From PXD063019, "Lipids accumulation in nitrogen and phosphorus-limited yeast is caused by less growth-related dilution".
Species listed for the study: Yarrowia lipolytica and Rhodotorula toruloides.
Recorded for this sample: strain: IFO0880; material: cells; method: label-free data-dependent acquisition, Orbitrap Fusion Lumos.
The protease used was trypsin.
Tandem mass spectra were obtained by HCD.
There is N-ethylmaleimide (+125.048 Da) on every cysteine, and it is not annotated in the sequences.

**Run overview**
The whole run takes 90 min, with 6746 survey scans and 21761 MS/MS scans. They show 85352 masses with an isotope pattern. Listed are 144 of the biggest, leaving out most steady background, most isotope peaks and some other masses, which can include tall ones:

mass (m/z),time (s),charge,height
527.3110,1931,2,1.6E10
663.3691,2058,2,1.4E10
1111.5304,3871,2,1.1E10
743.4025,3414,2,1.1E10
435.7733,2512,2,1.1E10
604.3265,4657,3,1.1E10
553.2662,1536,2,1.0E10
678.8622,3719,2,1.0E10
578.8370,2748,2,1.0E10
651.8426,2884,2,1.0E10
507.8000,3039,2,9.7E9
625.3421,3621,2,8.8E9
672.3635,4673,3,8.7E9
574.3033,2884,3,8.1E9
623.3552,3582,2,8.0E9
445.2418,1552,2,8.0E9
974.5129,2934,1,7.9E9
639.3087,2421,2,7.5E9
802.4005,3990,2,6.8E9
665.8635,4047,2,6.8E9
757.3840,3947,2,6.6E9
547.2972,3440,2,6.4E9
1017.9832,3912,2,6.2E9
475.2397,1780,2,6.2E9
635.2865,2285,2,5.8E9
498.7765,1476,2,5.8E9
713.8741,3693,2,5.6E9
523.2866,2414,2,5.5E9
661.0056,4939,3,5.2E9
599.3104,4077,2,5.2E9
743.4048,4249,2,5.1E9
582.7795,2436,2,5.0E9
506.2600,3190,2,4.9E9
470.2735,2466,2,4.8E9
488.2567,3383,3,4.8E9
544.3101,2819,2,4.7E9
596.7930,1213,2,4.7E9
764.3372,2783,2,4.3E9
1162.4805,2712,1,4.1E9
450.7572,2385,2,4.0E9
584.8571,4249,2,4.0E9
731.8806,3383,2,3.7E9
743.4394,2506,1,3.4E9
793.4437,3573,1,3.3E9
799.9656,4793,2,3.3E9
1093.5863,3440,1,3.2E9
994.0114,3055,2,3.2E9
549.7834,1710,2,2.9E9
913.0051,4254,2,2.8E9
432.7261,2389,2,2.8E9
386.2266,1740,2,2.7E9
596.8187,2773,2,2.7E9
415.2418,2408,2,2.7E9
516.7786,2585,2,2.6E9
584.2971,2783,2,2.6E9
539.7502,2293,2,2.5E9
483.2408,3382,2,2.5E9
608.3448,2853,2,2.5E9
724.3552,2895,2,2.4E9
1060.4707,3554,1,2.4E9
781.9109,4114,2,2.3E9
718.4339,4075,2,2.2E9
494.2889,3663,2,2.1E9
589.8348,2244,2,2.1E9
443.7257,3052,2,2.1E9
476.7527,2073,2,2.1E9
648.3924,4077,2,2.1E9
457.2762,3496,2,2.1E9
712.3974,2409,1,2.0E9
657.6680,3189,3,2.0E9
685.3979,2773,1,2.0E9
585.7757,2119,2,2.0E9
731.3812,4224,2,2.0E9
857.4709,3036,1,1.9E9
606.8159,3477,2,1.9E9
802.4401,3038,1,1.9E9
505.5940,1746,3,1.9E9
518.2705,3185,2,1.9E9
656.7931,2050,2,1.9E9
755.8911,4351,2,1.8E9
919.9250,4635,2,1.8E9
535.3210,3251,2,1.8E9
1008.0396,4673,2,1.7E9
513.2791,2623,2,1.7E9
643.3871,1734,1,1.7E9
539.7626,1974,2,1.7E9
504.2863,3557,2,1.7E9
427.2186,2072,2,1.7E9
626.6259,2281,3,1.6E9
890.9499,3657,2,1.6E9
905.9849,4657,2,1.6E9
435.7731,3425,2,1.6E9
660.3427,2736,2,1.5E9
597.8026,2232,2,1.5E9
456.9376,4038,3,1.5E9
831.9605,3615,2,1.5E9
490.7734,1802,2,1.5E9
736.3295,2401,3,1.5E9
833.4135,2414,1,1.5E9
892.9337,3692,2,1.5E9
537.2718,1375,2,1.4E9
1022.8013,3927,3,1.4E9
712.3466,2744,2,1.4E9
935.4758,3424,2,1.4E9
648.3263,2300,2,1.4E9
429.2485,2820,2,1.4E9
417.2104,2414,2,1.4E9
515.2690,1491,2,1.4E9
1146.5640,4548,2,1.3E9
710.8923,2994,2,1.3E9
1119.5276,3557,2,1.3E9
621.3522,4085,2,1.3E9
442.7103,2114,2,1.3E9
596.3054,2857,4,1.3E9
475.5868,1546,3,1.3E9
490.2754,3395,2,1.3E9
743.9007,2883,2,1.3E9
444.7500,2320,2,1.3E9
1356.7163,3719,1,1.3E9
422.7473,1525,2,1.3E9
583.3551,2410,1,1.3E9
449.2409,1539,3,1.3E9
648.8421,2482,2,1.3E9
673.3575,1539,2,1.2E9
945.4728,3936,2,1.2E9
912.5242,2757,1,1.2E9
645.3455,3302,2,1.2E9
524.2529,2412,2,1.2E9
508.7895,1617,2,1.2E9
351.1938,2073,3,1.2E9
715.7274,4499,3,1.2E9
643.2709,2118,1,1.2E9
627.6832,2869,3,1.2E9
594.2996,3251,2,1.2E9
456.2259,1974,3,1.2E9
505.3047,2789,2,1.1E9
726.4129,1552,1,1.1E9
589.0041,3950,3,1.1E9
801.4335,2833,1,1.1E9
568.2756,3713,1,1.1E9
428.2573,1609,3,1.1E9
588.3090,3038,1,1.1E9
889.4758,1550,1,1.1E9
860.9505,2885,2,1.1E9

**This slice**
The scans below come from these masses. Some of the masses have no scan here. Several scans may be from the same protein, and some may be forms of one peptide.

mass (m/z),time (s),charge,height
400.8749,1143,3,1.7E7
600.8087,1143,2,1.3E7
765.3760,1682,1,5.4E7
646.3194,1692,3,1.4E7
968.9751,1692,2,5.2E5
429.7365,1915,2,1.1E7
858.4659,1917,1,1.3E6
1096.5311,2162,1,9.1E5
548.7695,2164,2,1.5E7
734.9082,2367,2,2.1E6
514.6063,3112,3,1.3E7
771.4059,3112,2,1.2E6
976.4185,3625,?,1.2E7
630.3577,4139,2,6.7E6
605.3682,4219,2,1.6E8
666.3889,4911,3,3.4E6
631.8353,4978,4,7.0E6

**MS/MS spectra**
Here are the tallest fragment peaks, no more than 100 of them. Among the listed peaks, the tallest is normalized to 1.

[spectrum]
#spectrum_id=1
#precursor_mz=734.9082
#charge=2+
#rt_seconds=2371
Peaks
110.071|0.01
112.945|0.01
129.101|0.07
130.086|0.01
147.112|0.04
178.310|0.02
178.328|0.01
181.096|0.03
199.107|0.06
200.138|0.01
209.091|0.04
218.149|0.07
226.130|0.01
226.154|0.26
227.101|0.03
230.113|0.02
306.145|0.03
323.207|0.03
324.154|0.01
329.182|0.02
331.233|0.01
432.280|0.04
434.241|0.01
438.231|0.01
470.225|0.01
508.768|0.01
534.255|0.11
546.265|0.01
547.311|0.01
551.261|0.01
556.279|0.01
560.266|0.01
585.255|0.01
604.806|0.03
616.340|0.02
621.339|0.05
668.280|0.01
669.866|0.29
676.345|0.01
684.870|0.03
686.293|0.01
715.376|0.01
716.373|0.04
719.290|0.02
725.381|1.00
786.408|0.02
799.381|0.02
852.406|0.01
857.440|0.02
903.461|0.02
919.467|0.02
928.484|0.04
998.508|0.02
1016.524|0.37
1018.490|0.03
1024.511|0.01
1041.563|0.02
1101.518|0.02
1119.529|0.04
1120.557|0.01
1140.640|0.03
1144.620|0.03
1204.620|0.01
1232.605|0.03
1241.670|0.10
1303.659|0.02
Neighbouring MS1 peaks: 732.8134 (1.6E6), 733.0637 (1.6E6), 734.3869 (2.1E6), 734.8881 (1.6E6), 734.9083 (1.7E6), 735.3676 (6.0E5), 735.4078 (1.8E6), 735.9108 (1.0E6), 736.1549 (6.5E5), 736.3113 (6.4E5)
Sequence: SAAVVLAAAHATTSAK, 0.90
Protein: protein O-GlcNAc transferase (FGENESH: predicted gene_9.446, A0A0K3CHU9)
Marked peaks:
  110.071 imm(H)
  129.101 y1-H2O
  130.086 y1-NH3
  147.112 y1
  200.138 y2-H2O
  218.149 y2
  230.113 b3
  329.182 b4
  715.376 y7
  786.408 y8
  857.440 y9
  928.484 y10
  1041.563 y11
  1140.640 y12

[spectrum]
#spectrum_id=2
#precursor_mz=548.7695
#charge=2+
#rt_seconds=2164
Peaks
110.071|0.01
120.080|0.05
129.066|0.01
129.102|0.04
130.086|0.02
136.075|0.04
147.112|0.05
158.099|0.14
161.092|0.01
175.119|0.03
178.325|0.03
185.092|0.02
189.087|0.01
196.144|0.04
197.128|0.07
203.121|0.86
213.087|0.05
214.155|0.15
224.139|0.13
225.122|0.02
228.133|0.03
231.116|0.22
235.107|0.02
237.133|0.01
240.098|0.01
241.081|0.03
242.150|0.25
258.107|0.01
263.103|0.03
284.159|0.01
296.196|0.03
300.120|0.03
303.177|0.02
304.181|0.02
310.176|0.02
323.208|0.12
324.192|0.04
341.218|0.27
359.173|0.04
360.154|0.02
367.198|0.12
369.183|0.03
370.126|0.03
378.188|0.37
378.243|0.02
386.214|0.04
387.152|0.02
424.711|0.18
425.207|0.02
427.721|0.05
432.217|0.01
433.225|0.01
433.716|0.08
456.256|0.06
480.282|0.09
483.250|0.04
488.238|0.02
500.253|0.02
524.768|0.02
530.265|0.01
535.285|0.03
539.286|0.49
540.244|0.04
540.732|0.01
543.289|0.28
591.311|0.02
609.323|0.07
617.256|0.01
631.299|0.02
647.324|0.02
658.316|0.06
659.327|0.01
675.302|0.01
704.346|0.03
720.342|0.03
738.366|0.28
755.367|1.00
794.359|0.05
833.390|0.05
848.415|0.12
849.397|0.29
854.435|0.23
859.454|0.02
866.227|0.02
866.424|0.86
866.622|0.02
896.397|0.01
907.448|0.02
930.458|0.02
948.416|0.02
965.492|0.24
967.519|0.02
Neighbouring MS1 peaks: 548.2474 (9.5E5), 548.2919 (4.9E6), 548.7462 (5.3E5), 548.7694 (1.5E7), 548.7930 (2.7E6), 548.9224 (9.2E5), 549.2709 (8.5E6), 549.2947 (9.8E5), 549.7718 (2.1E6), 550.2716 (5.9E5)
Sequence: MVQEELGYK, 0.99
Protein: RHTO0S02e09406g1_1 (RHTO0S_02e09406g, A0A061AIQ5)
Marked peaks:
  129.102 y1-H2O
  130.086 y1-NH3
  136.075 imm(Y)
  147.112 y1
  203.121 a2
  228.133 internal VQ
  231.116 b2
  240.098 internal QE-H2O
  258.107 internal QE
  310.176 y2
  359.173 b3
  367.198 y3
  387.152 internal QEE
  424.711 y7-H2O++
  425.207 y7-NH3++
  433.716 y7++
  480.282 y4
  483.250 y8++
  591.311 y5-H2O
  609.323 y5
  617.256 b5
  738.366 y6
  848.415 y7-H2O
  849.397 y7-NH3
  866.424 y7
  965.492 y8
Apparently also in the isolation window: QLVPDSPSPR, 2+, precursor 548.29. Ions: y1 175.119, b2 242.150, b3 341.218, y4 456.256, y5 543.289, y6 658.316, y7 755.367, y8 854.435, y9 967.519

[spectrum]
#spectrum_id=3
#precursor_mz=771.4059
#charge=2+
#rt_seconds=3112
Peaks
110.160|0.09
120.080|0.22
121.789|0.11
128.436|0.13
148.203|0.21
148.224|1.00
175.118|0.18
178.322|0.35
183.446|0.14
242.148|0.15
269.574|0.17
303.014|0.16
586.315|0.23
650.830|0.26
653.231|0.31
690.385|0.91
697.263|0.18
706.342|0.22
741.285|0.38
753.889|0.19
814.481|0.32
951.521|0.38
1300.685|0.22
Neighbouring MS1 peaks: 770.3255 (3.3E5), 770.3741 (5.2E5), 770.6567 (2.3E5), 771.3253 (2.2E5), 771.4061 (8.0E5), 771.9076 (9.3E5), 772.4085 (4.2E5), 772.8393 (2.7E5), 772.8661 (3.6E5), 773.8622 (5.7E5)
Sequence: IQEGYHGAIADLVR, 0.90
Protein: protein O-GlcNAc transferase (FGENESH: predicted gene_9.446, A0A0K3CHU9)
Marked peaks:
  175.118 y1
  242.148 b2
  586.315 y11++
  650.830 y12++
  706.342 y13-NH3++
  814.481 y8
  951.521 y9
  1300.685 y12

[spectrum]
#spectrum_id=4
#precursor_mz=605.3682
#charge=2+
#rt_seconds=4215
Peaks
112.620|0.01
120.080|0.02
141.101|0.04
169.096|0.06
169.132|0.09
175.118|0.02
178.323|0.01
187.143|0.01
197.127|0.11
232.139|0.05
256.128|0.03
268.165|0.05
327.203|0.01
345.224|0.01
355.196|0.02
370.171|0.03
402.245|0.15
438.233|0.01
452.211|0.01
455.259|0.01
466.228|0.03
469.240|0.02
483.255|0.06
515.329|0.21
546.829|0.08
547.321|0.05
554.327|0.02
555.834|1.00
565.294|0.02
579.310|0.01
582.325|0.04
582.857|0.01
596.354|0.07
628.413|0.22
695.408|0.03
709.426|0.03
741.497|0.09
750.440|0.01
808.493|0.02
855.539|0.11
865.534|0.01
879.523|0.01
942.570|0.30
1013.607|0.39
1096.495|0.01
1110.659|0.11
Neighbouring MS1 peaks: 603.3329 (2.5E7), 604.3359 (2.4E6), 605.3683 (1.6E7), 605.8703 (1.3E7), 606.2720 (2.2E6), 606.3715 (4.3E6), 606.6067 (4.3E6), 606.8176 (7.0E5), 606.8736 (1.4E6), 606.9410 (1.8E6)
Sequence: VPASNLILGLGR, 0.99
Protein: Acyl-CoA dehydrogenase/oxidase, N-terminal and middle domain-containing protein (FGENESH: predicted gene_12.305, A0A0K3CKX0)
Marked peaks:
  141.101 internal PA-CO
  169.096 internal PA
  169.132 a2
  175.118 y1
  197.127 b2
  232.139 y2
  256.128 internal PAS
  268.165 b3
  327.203 a4
  345.224 y3
  355.196 b4
  370.171 internal PASN
  402.245 y4
  452.211 b5-NH3
  469.240 b5
  483.255 internal PASNL
  515.329 y5
  546.829 y11-H2O++
  547.321 y11-NH3++
  554.327 a6
  555.834 y11++
  565.294 b6-NH3
  582.325 b6
  628.413 y6
  695.408 b7
  741.497 y7
  808.493 b8
  855.539 y8
  942.570 y9
  1013.607 y10
  1110.659 y11

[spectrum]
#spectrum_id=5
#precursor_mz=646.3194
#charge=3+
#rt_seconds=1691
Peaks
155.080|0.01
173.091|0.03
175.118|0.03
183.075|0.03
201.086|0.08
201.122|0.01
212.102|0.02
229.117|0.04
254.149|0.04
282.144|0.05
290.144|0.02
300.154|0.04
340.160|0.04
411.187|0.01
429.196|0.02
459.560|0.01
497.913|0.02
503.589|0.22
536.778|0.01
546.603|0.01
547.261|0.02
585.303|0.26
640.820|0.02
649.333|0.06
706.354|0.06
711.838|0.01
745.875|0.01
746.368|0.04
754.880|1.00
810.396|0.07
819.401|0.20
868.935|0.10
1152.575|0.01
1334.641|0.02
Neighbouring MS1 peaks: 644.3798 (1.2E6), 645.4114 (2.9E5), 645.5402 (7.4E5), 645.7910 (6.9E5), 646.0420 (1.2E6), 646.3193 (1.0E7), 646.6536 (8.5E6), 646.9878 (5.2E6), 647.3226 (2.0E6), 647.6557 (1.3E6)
Sequence: EAVEPNQPANAQLREDR, 0.99
Protein: Actin-related protein Arp4p (FGENESH: predicted gene_12.197, A0A0K3CSL1)
Marked peaks:
  173.091 a2
  175.118 y1
  183.075 b2-H2O
  201.086 b2
  201.122 internal VE-CO
  212.102 internal PN
  229.117 internal VE
  282.144 b3-H2O
  290.144 y2
  300.154 b3
  340.160 internal PNQ
  411.187 b4-H2O
  429.196 b4
  536.778 y9++
  546.603 y14+++
  585.303 y10++
  640.820 y11-NH3++
  649.333 y11++
  706.354 y12++
  745.875 y13-H2O++
  746.368 y13-NH3++
  754.880 y13++
  810.396 y14-H2O++
  819.401 y14++
  868.935 y15++
  1152.575 y10-NH3

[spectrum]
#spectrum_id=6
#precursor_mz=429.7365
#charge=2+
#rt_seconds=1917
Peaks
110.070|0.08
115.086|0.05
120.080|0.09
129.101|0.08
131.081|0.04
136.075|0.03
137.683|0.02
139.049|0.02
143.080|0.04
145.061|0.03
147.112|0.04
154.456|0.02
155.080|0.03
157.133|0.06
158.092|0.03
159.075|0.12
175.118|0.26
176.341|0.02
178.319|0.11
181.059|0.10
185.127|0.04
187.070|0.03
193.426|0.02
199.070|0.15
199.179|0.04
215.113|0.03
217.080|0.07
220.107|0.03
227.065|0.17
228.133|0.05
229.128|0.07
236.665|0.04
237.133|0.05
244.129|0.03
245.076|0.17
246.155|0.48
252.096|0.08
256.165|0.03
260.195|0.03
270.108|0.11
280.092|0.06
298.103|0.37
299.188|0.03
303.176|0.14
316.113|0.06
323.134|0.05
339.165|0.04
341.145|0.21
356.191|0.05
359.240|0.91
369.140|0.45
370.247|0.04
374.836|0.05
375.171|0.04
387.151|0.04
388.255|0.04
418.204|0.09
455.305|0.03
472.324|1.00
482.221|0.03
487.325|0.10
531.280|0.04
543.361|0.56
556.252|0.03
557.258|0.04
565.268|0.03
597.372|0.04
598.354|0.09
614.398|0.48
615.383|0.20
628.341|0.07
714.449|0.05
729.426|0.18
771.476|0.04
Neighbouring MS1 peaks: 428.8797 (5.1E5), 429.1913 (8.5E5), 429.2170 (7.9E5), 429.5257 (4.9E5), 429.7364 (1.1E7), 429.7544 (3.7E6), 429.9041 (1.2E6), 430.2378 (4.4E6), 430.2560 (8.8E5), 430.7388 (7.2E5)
Sequence: EDAALIAR, 0.99
Protein: BY PROTMAP: gi|342319290|gb|EGU11239.1| Sorting nexin-41 [Rhodotorula glutinis ATCC 204091] (FGENESH: predicted gene_1.770, A0A0K3C5G5)
Marked peaks:
  115.086 internal AA-CO
  143.080 internal AA
  157.133 internal AL-CO
  158.092 y1-NH3
  159.075 internal DA-CO
  175.118 y1
  185.127 internal AL
  187.070 internal DA
  217.080 a2
  227.065 b2-H2O
  229.128 y2-NH3
  236.665 y4++
  245.076 b2
  246.155 y2
  256.165 internal AAL
  298.103 b3-H2O
  299.188 y6-NH3++
  316.113 b3
  359.240 y3
  369.140 b4-H2O
  387.151 b4
  472.324 y4
  482.221 b5-H2O
  543.361 y5
  597.372 y6-NH3
  614.398 y6
  729.426 y7
Apparently also in the isolation window: SGVQVQIK, 2+, precursor 429.75. Ions: b2 145.061, y1 147.112, b3 244.129, y2 260.195, y3 388.255, y4 487.325, y5 615.383, y6 714.449, y7 771.476

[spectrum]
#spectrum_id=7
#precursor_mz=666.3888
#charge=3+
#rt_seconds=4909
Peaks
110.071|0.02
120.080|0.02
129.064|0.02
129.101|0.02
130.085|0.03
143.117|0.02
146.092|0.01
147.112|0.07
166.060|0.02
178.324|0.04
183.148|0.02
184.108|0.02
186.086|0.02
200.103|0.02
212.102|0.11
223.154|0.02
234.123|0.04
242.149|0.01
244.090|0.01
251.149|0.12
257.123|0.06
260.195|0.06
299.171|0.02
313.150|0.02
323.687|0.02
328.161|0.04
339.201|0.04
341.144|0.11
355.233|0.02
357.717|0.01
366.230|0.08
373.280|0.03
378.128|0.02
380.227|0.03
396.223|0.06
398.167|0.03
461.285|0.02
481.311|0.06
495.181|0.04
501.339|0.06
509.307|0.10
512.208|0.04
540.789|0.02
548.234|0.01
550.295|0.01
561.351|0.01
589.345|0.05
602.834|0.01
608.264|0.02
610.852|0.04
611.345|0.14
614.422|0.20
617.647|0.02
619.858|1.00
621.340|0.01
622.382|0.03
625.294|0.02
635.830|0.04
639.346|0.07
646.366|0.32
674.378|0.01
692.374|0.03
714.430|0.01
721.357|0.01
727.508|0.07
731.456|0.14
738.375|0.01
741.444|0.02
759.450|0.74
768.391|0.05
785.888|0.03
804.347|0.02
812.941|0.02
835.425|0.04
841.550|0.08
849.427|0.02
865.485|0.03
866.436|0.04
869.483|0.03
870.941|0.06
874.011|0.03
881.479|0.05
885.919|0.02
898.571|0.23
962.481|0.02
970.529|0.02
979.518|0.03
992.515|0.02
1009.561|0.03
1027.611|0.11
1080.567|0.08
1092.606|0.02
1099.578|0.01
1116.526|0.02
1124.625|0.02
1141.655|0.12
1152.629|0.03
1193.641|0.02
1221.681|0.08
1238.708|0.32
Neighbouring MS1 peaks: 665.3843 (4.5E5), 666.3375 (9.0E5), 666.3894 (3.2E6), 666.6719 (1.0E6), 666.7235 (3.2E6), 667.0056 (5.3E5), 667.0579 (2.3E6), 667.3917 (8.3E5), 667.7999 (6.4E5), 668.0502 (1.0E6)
Sequence: LHPLQGIPNEGNILQIIK, 0.99
Protein: NAD-specific glutamate dehydrogenase (RHTO0S_09e04830g, A0A061B3U6)
Marked peaks:
  110.071 imm(H)
  129.101 y1-H2O
  130.085 y1-NH3
  147.112 y1
  184.108 internal PN-CO
  186.086 internal QG
  212.102 internal PN
  223.154 a2
  242.149 internal LQ
  244.090 internal NE
  251.149 b2
  260.195 y2
  299.171 internal LQG
  323.687 b6++
  339.201 internal PLQ
  341.144 internal PNE
  355.233 internal ILQ
  373.280 y3
  380.227 b7++
  396.223 internal PLQG
  398.167 internal PNEG
  461.285 b4
  501.339 y4
  509.307 internal PLQGI
  512.208 internal PNEGN
  550.295 b10++
  561.351 a5
  589.345 b5
  610.852 y11-H2O++
  611.345 y11-NH3++
  614.422 y5
  619.858 y11++
  625.294 internal PNEGNI
  635.830 b12++
  646.366 b6
  692.374 b13++
  727.508 y6
  731.456 a7
  741.444 b7-H2O
  759.450 b7
  812.941 b15++
  841.550 y7
  869.483 b16++
  874.011 y16++
  898.571 y8
  1027.611 y9
  1099.578 b10
  1124.625 y10-NH3
  1141.655 y10
  1221.681 y11-NH3
  1238.708 y11

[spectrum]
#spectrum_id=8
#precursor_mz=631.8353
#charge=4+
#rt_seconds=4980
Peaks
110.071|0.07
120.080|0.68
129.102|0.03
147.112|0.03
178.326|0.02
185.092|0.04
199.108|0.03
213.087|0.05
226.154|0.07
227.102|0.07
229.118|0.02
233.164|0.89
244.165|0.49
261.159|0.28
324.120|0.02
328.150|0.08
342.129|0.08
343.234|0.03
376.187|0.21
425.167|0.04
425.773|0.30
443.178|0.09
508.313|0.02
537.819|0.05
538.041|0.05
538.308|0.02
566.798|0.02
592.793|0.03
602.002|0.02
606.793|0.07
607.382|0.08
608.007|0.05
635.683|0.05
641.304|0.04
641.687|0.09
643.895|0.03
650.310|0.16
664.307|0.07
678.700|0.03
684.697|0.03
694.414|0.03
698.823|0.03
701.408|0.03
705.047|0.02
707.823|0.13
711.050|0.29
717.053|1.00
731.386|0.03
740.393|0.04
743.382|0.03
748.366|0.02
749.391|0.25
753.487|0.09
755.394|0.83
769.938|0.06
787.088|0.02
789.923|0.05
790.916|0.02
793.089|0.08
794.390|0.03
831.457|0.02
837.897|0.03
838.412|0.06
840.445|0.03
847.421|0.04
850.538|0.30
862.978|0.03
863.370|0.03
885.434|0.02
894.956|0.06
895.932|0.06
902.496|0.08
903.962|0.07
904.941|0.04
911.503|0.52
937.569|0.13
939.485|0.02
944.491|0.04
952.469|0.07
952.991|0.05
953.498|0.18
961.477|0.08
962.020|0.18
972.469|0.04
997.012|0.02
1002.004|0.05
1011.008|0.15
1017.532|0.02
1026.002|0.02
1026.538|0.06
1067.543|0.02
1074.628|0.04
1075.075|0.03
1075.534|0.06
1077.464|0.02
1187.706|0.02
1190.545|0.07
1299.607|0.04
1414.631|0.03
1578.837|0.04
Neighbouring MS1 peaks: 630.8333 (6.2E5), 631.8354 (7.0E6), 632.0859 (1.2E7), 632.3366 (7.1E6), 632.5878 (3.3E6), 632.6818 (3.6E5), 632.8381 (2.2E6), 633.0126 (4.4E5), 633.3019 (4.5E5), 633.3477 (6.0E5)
Sequence: FLDPETPWHDVLHSPPVTLVPK, 0.99
Protein: BY PROTMAP: gi|342319290|gb|EGU11239.1| Sorting nexin-41 [Rhodotorula glutinis ATCC 204091] (FGENESH: predicted gene_1.770, A0A0K3C5G5)
Marked peaks:
  110.071 imm(H)
  120.080 imm(F)
  129.102 y1-H2O
  147.112 y1
  185.092 internal SP
  199.108 internal TP
  213.087 internal DP
  226.154 y2-H2O
  227.102 internal PE
  229.118 internal LD
  233.164 a2
  244.165 y2
  261.159 b2
  324.120 internal DPE-H2O
  328.150 internal PET
  342.129 internal DPE
  343.234 y3
  376.187 b3
  425.773 y8++
  443.178 internal DPET
  508.313 internal PPVTL
  537.819 y10++
  538.041 y19++++
  566.798 y20++++
  607.382 internal PPVTLV
  608.007 y16+++
  641.687 y17+++
  643.895 y12++
  684.697 y18+++
  701.408 y13++
  717.053 y19+++
  753.487 y7
  755.394 y20+++
  769.938 y14++
  793.089 y21+++
  794.390 b13++
  837.897 b14++
  850.538 y8
  862.978 y15++
  902.496 y16-H2O++
  911.503 y16++
  937.569 y9
  962.020 y17++
  1026.002 b18-H2O++
  1074.628 y10
  1075.075 y19++
  1187.706 y11

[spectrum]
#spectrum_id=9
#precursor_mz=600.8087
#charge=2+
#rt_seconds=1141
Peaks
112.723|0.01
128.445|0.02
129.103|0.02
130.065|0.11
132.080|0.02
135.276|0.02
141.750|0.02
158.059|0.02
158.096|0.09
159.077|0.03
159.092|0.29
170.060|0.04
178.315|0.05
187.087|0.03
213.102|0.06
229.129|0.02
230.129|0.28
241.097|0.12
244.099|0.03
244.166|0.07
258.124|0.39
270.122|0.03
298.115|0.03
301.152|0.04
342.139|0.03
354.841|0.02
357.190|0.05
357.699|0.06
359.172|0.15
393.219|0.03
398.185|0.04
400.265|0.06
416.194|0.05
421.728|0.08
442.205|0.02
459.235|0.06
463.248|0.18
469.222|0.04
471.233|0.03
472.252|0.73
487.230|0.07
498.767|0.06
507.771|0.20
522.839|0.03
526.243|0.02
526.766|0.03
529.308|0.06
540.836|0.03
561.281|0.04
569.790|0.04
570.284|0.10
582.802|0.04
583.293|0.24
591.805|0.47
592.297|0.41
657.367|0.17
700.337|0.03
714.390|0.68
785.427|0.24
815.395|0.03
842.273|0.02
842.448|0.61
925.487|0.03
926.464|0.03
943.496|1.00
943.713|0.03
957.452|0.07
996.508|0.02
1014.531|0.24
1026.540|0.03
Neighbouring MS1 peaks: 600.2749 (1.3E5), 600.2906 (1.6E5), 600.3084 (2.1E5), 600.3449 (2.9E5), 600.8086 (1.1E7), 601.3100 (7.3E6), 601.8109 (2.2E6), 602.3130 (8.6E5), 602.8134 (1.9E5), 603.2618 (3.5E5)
Sequence: WATGAGGAERPK, 0.99
Protein: DNA damage-binding protein CMR1 (FGENESH: predicted gene_7.409, A0A0K3CGR6)
Marked peaks:
  129.103 y1-H2O
  159.077 internal TG
  159.092 imm(W)
  230.129 a2
  244.166 y2
  258.124 b2
  301.152 internal ATGA
  357.190 internal AER
  357.699 y7++
  359.172 b3
  393.219 y8++
  398.185 b4-H2O
  400.265 y3
  416.194 b4
  421.728 y9++
  459.235 a5
  463.248 y10-H2O++
  469.222 b5-H2O
  472.252 y10++
  487.230 b5
  498.767 y11-H2O++
  507.771 y11++
  526.243 b6-H2O
  529.308 y4
  591.805 parent-H2O++
  592.297 parent-NH3++
  657.367 y6
  714.390 y7
  785.427 y8
  842.448 y9
  925.487 y10-H2O
  926.464 y10-NH3
  943.496 y10
  957.452 b10
  1014.531 y11

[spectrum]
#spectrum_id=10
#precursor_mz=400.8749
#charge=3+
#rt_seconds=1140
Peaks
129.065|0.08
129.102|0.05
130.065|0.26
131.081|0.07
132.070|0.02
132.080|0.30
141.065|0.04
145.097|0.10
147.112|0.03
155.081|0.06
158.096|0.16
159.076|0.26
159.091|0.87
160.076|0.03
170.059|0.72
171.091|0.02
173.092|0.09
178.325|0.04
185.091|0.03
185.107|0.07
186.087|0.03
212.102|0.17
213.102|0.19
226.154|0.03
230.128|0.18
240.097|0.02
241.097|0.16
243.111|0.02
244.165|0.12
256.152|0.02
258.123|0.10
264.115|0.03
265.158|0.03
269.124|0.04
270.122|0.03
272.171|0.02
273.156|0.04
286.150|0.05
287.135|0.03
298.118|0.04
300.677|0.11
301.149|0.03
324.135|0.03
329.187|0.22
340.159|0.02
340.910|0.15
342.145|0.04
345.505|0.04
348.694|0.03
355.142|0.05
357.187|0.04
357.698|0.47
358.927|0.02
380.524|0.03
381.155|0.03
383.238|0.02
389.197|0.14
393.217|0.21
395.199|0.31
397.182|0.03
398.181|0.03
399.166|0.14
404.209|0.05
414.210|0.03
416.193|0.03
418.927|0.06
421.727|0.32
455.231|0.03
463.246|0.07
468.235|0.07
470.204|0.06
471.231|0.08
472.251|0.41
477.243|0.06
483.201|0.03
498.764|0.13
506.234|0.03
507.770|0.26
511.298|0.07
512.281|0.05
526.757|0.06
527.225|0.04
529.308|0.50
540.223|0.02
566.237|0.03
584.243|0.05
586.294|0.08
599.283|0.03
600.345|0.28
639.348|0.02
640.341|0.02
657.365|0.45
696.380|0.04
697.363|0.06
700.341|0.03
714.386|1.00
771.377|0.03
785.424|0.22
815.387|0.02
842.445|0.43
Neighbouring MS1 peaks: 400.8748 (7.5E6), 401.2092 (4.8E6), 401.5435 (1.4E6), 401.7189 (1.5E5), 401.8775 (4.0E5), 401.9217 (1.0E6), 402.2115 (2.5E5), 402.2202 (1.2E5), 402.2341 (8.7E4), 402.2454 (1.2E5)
Same neutral mass as scan 9, at another charge and at about the same time. Recurring here: that scan's y7, y7++, y8, y8++, y9, y9++, y10++ and y11++.
Sequence: WATGAGGAERPK, 0.99
Protein: DNA damage-binding protein CMR1 (FGENESH: predicted gene_7.409, A0A0K3CGR6)
Marked peaks:
  129.065 internal GA
  129.102 y1-H2O
  131.081 internal TG-CO
  141.065 internal TG-H2O
  145.097 internal AT-CO
  147.112 y1
  155.081 internal AT-H2O
  159.076 internal TG
  159.091 imm(W)
  173.092 internal AT
  186.087 internal GAG
  226.154 y2-H2O
  230.128 a2
  244.165 y2
  256.152 y4-H2O++
  258.123 b2
  265.158 y4++
  286.150 internal ER
  287.135 internal TGAG
  300.677 y5++
  301.149 internal ATGA
  329.187 y6++
  348.694 y7-H2O++
  357.187 internal AER
  357.698 y7++
  383.238 y3-NH3
  393.217 y8++
  395.199 parent-NH3+++
  398.181 b4-H2O
  414.210 internal GAER
  416.193 b4
  421.727 y9++
  463.246 y10-H2O++
  472.251 y10++
  498.764 y11-H2O++
  507.770 y11++
  511.298 y4-H2O
  512.281 y4-NH3
  529.308 y4
  600.345 y5
  640.341 y6-NH3
  657.365 y6
  696.380 y7-H2O
  697.363 y7-NH3
  714.386 y7
  785.424 y8
  842.445 y9

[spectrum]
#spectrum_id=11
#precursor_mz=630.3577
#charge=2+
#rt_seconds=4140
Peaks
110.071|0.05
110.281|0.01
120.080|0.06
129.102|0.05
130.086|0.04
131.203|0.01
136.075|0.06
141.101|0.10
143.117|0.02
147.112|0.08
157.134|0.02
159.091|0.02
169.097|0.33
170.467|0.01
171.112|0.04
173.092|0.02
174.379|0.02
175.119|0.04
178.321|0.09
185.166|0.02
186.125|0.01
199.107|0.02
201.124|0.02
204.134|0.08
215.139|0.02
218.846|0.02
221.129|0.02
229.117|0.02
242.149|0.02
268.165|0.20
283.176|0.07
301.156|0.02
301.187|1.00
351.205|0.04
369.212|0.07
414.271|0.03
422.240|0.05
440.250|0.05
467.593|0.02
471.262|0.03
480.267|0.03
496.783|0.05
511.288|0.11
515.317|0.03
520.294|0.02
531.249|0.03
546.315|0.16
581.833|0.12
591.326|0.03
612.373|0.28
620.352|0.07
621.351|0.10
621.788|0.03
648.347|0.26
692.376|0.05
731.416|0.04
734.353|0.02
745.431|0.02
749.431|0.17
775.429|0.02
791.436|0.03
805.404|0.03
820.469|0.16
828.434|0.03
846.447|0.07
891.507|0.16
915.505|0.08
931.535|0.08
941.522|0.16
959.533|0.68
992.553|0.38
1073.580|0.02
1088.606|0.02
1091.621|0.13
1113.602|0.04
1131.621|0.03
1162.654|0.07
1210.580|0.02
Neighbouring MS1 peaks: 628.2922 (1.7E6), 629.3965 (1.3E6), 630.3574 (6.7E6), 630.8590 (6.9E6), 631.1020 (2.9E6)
Sequence: PAVTAAHPTIPGK, 0.99
Protein: DNA damage-binding protein CMR1 (FGENESH: predicted gene_7.409, A0A0K3CGR6)
Marked peaks:
  110.071 imm(H)
  129.102 y1-H2O
  130.086 y1-NH3
  141.101 a2
  143.117 internal AV-CO
  147.112 y1
  169.097 b2
  171.112 internal AV
  173.092 internal TA
  186.125 y2-H2O
  199.107 internal PT
  201.124 internal VT
  204.134 y2
  215.139 internal TI
  268.165 b3
  283.176 y3-H2O
  301.187 y3
  351.205 b4-H2O
  369.212 b4
  414.271 y4
  422.240 b5-H2O
  440.250 b5
  471.262 b10-H2O++
  480.267 b10++
  496.783 y10++
  511.288 b6
  515.317 y5
  546.315 y11++
  581.833 y12++
  612.373 y6
  620.352 a7
  621.351 parent-H2O++
  648.347 b7
  731.416 y7-H2O
  749.431 y7
  820.469 y8
  828.434 b9-H2O
  846.447 b9
  891.507 y9
  931.535 a10
  941.522 b10-H2O
  959.533 b10
  992.553 y10
  1091.621 y11
  1113.602 b12
  1162.654 y12

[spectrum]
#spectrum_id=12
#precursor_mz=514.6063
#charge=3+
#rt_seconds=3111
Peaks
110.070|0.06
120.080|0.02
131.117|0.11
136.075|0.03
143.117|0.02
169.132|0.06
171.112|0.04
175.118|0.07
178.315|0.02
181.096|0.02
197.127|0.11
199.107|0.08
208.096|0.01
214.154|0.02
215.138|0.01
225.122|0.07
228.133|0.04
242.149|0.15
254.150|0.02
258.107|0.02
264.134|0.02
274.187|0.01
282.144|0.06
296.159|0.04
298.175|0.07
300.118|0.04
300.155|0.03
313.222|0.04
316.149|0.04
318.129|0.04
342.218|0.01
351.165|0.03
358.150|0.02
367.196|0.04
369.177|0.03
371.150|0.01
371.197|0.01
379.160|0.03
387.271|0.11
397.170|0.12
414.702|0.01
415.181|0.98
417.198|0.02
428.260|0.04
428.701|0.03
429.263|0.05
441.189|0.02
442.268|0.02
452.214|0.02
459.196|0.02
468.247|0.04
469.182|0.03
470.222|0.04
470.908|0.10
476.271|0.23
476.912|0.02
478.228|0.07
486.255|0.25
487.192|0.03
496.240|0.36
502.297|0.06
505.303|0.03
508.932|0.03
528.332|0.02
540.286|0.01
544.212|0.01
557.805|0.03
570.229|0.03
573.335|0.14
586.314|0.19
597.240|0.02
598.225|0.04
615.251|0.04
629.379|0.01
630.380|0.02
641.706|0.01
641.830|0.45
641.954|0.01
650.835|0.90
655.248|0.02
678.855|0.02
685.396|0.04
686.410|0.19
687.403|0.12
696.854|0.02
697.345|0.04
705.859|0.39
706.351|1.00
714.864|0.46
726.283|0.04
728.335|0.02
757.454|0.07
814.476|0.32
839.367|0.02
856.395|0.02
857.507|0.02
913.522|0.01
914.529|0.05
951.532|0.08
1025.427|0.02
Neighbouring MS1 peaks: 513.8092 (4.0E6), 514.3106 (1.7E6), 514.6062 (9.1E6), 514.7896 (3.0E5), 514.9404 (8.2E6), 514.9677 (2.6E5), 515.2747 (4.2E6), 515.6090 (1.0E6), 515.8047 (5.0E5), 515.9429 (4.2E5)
The same neutral mass as scan 3, in a different charge state and at about the same time. Shared peaks include scan 3's b2, y1, y8, y9, y11++ and y12++.
Sequence: IQEGYHGAIADLVR, 0.99
Protein: protein O-GlcNAc transferase (FGENESH: predicted gene_9.446, A0A0K3CHU9)
Marked peaks:
  110.070 imm(H)
  136.075 imm(Y)
  175.118 y1
  214.154 a2
  225.122 b2-NH3
  242.149 b2
  258.107 internal QE
  274.187 y2
  300.155 internal IAD
  358.150 internal GYH
  387.271 y3
  428.701 b8++
  476.271 y9++
  476.912 y13+++
  487.192 internal EGYH
  502.297 y4
  508.932 parent-NH3+++
  557.805 y10++
  573.335 y5
  586.314 y11++
  641.830 y12-H2O++
  650.835 y12++
  705.859 y13-H2O++
  706.351 y13-NH3++
  714.864 y13++
  728.335 b6
  757.454 y7
  814.476 y8
  839.367 b8-NH3
  856.395 b8
  951.532 y9

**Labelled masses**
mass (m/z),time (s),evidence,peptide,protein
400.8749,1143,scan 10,WATGAGGAERPK,DNA damage-binding protein CMR1 (A0A0K3CGR6)
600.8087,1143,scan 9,WATGAGGAERPK,DNA damage-binding protein CMR1 (A0A0K3CGR6)
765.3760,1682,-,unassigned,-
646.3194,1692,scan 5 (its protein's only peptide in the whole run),EAVEPNQPANAQLREDR,Actin-related protein Arp4p (A0A0K3CSL1) (rests on one peptide)
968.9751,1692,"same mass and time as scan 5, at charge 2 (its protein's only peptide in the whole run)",EAVEPNQPANAQLREDR,Actin-related protein Arp4p (A0A0K3CSL1) (rests on one peptide)
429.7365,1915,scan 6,EDAALIAR,BY PROTMAP: gi|342319290|gb|EGU11239.1| Sorting nexin-41 [Rhodotorula glutinis ATCC 204091] (A0A0K3C5G5)
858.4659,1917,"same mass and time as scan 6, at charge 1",EDAALIAR,BY PROTMAP: gi|342319290|gb|EGU11239.1| Sorting nexin-41 [Rhodotorula glutinis ATCC 204091] (A0A0K3C5G5)
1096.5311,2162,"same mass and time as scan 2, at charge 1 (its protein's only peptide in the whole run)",MVQEELGYK,RHTO0S02e09406g1_1 (A0A061AIQ5) (rests on one peptide)
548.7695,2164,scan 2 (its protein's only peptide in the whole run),MVQEELGYK,RHTO0S02e09406g1_1 (A0A061AIQ5) (rests on one peptide)
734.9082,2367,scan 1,SAAVVLAAAHATTSAK,protein O-GlcNAc transferase (A0A0K3CHU9)
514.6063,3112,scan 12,IQEGYHGAIADLVR,protein O-GlcNAc transferase (A0A0K3CHU9)
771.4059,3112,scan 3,IQEGYHGAIADLVR,protein O-GlcNAc transferase (A0A0K3CHU9)
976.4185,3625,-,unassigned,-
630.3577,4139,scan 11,PAVTAAHPTIPGK,DNA damage-binding protein CMR1 (A0A0K3CGR6)
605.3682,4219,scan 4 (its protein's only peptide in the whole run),VPASNLILGLGR,"Acyl-CoA dehydrogenase/oxidase, N-terminal and middle domain-containing protein (A0A0K3CKX0) (rests on one peptide)"
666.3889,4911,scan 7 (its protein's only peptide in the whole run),LHPLQGIPNEGNILQIIK,NAD-specific glutamate dehydrogenase (A0A061B3U6) (rests on one peptide)
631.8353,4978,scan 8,FLDPETPWHDVLHSPPVTLVPK,BY PROTMAP: gi|342319290|gb|EGU11239.1| Sorting nexin-41 [Rhodotorula glutinis ATCC 204091] (A0A0K3C5G5)

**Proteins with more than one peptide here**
- Scans 1, 3 and 12: 2 peptides of protein O-GlcNAc transferase (FGENESH: predicted gene_9.446, A0A0K3CHU9). These scans cover residues 417-432 and 1322-1335 of its 2015 residues.
- Scans 6 and 8: 2 peptides of BY PROTMAP: gi|342319290|gb|EGU11239.1| Sorting nexin-41 [Rhodotorula glutinis ATCC 204091] (FGENESH: predicted gene_1.770, A0A0K3C5G5). These scans cover residues 389-396 and 423-444 of its 808 residues.
- Scans 9, 10 and 11: 2 peptides of DNA damage-binding protein CMR1 (FGENESH: predicted gene_7.409, A0A0K3CGR6). These scans cover residues 994-1005 and 1549-1561 of its 1583 residues.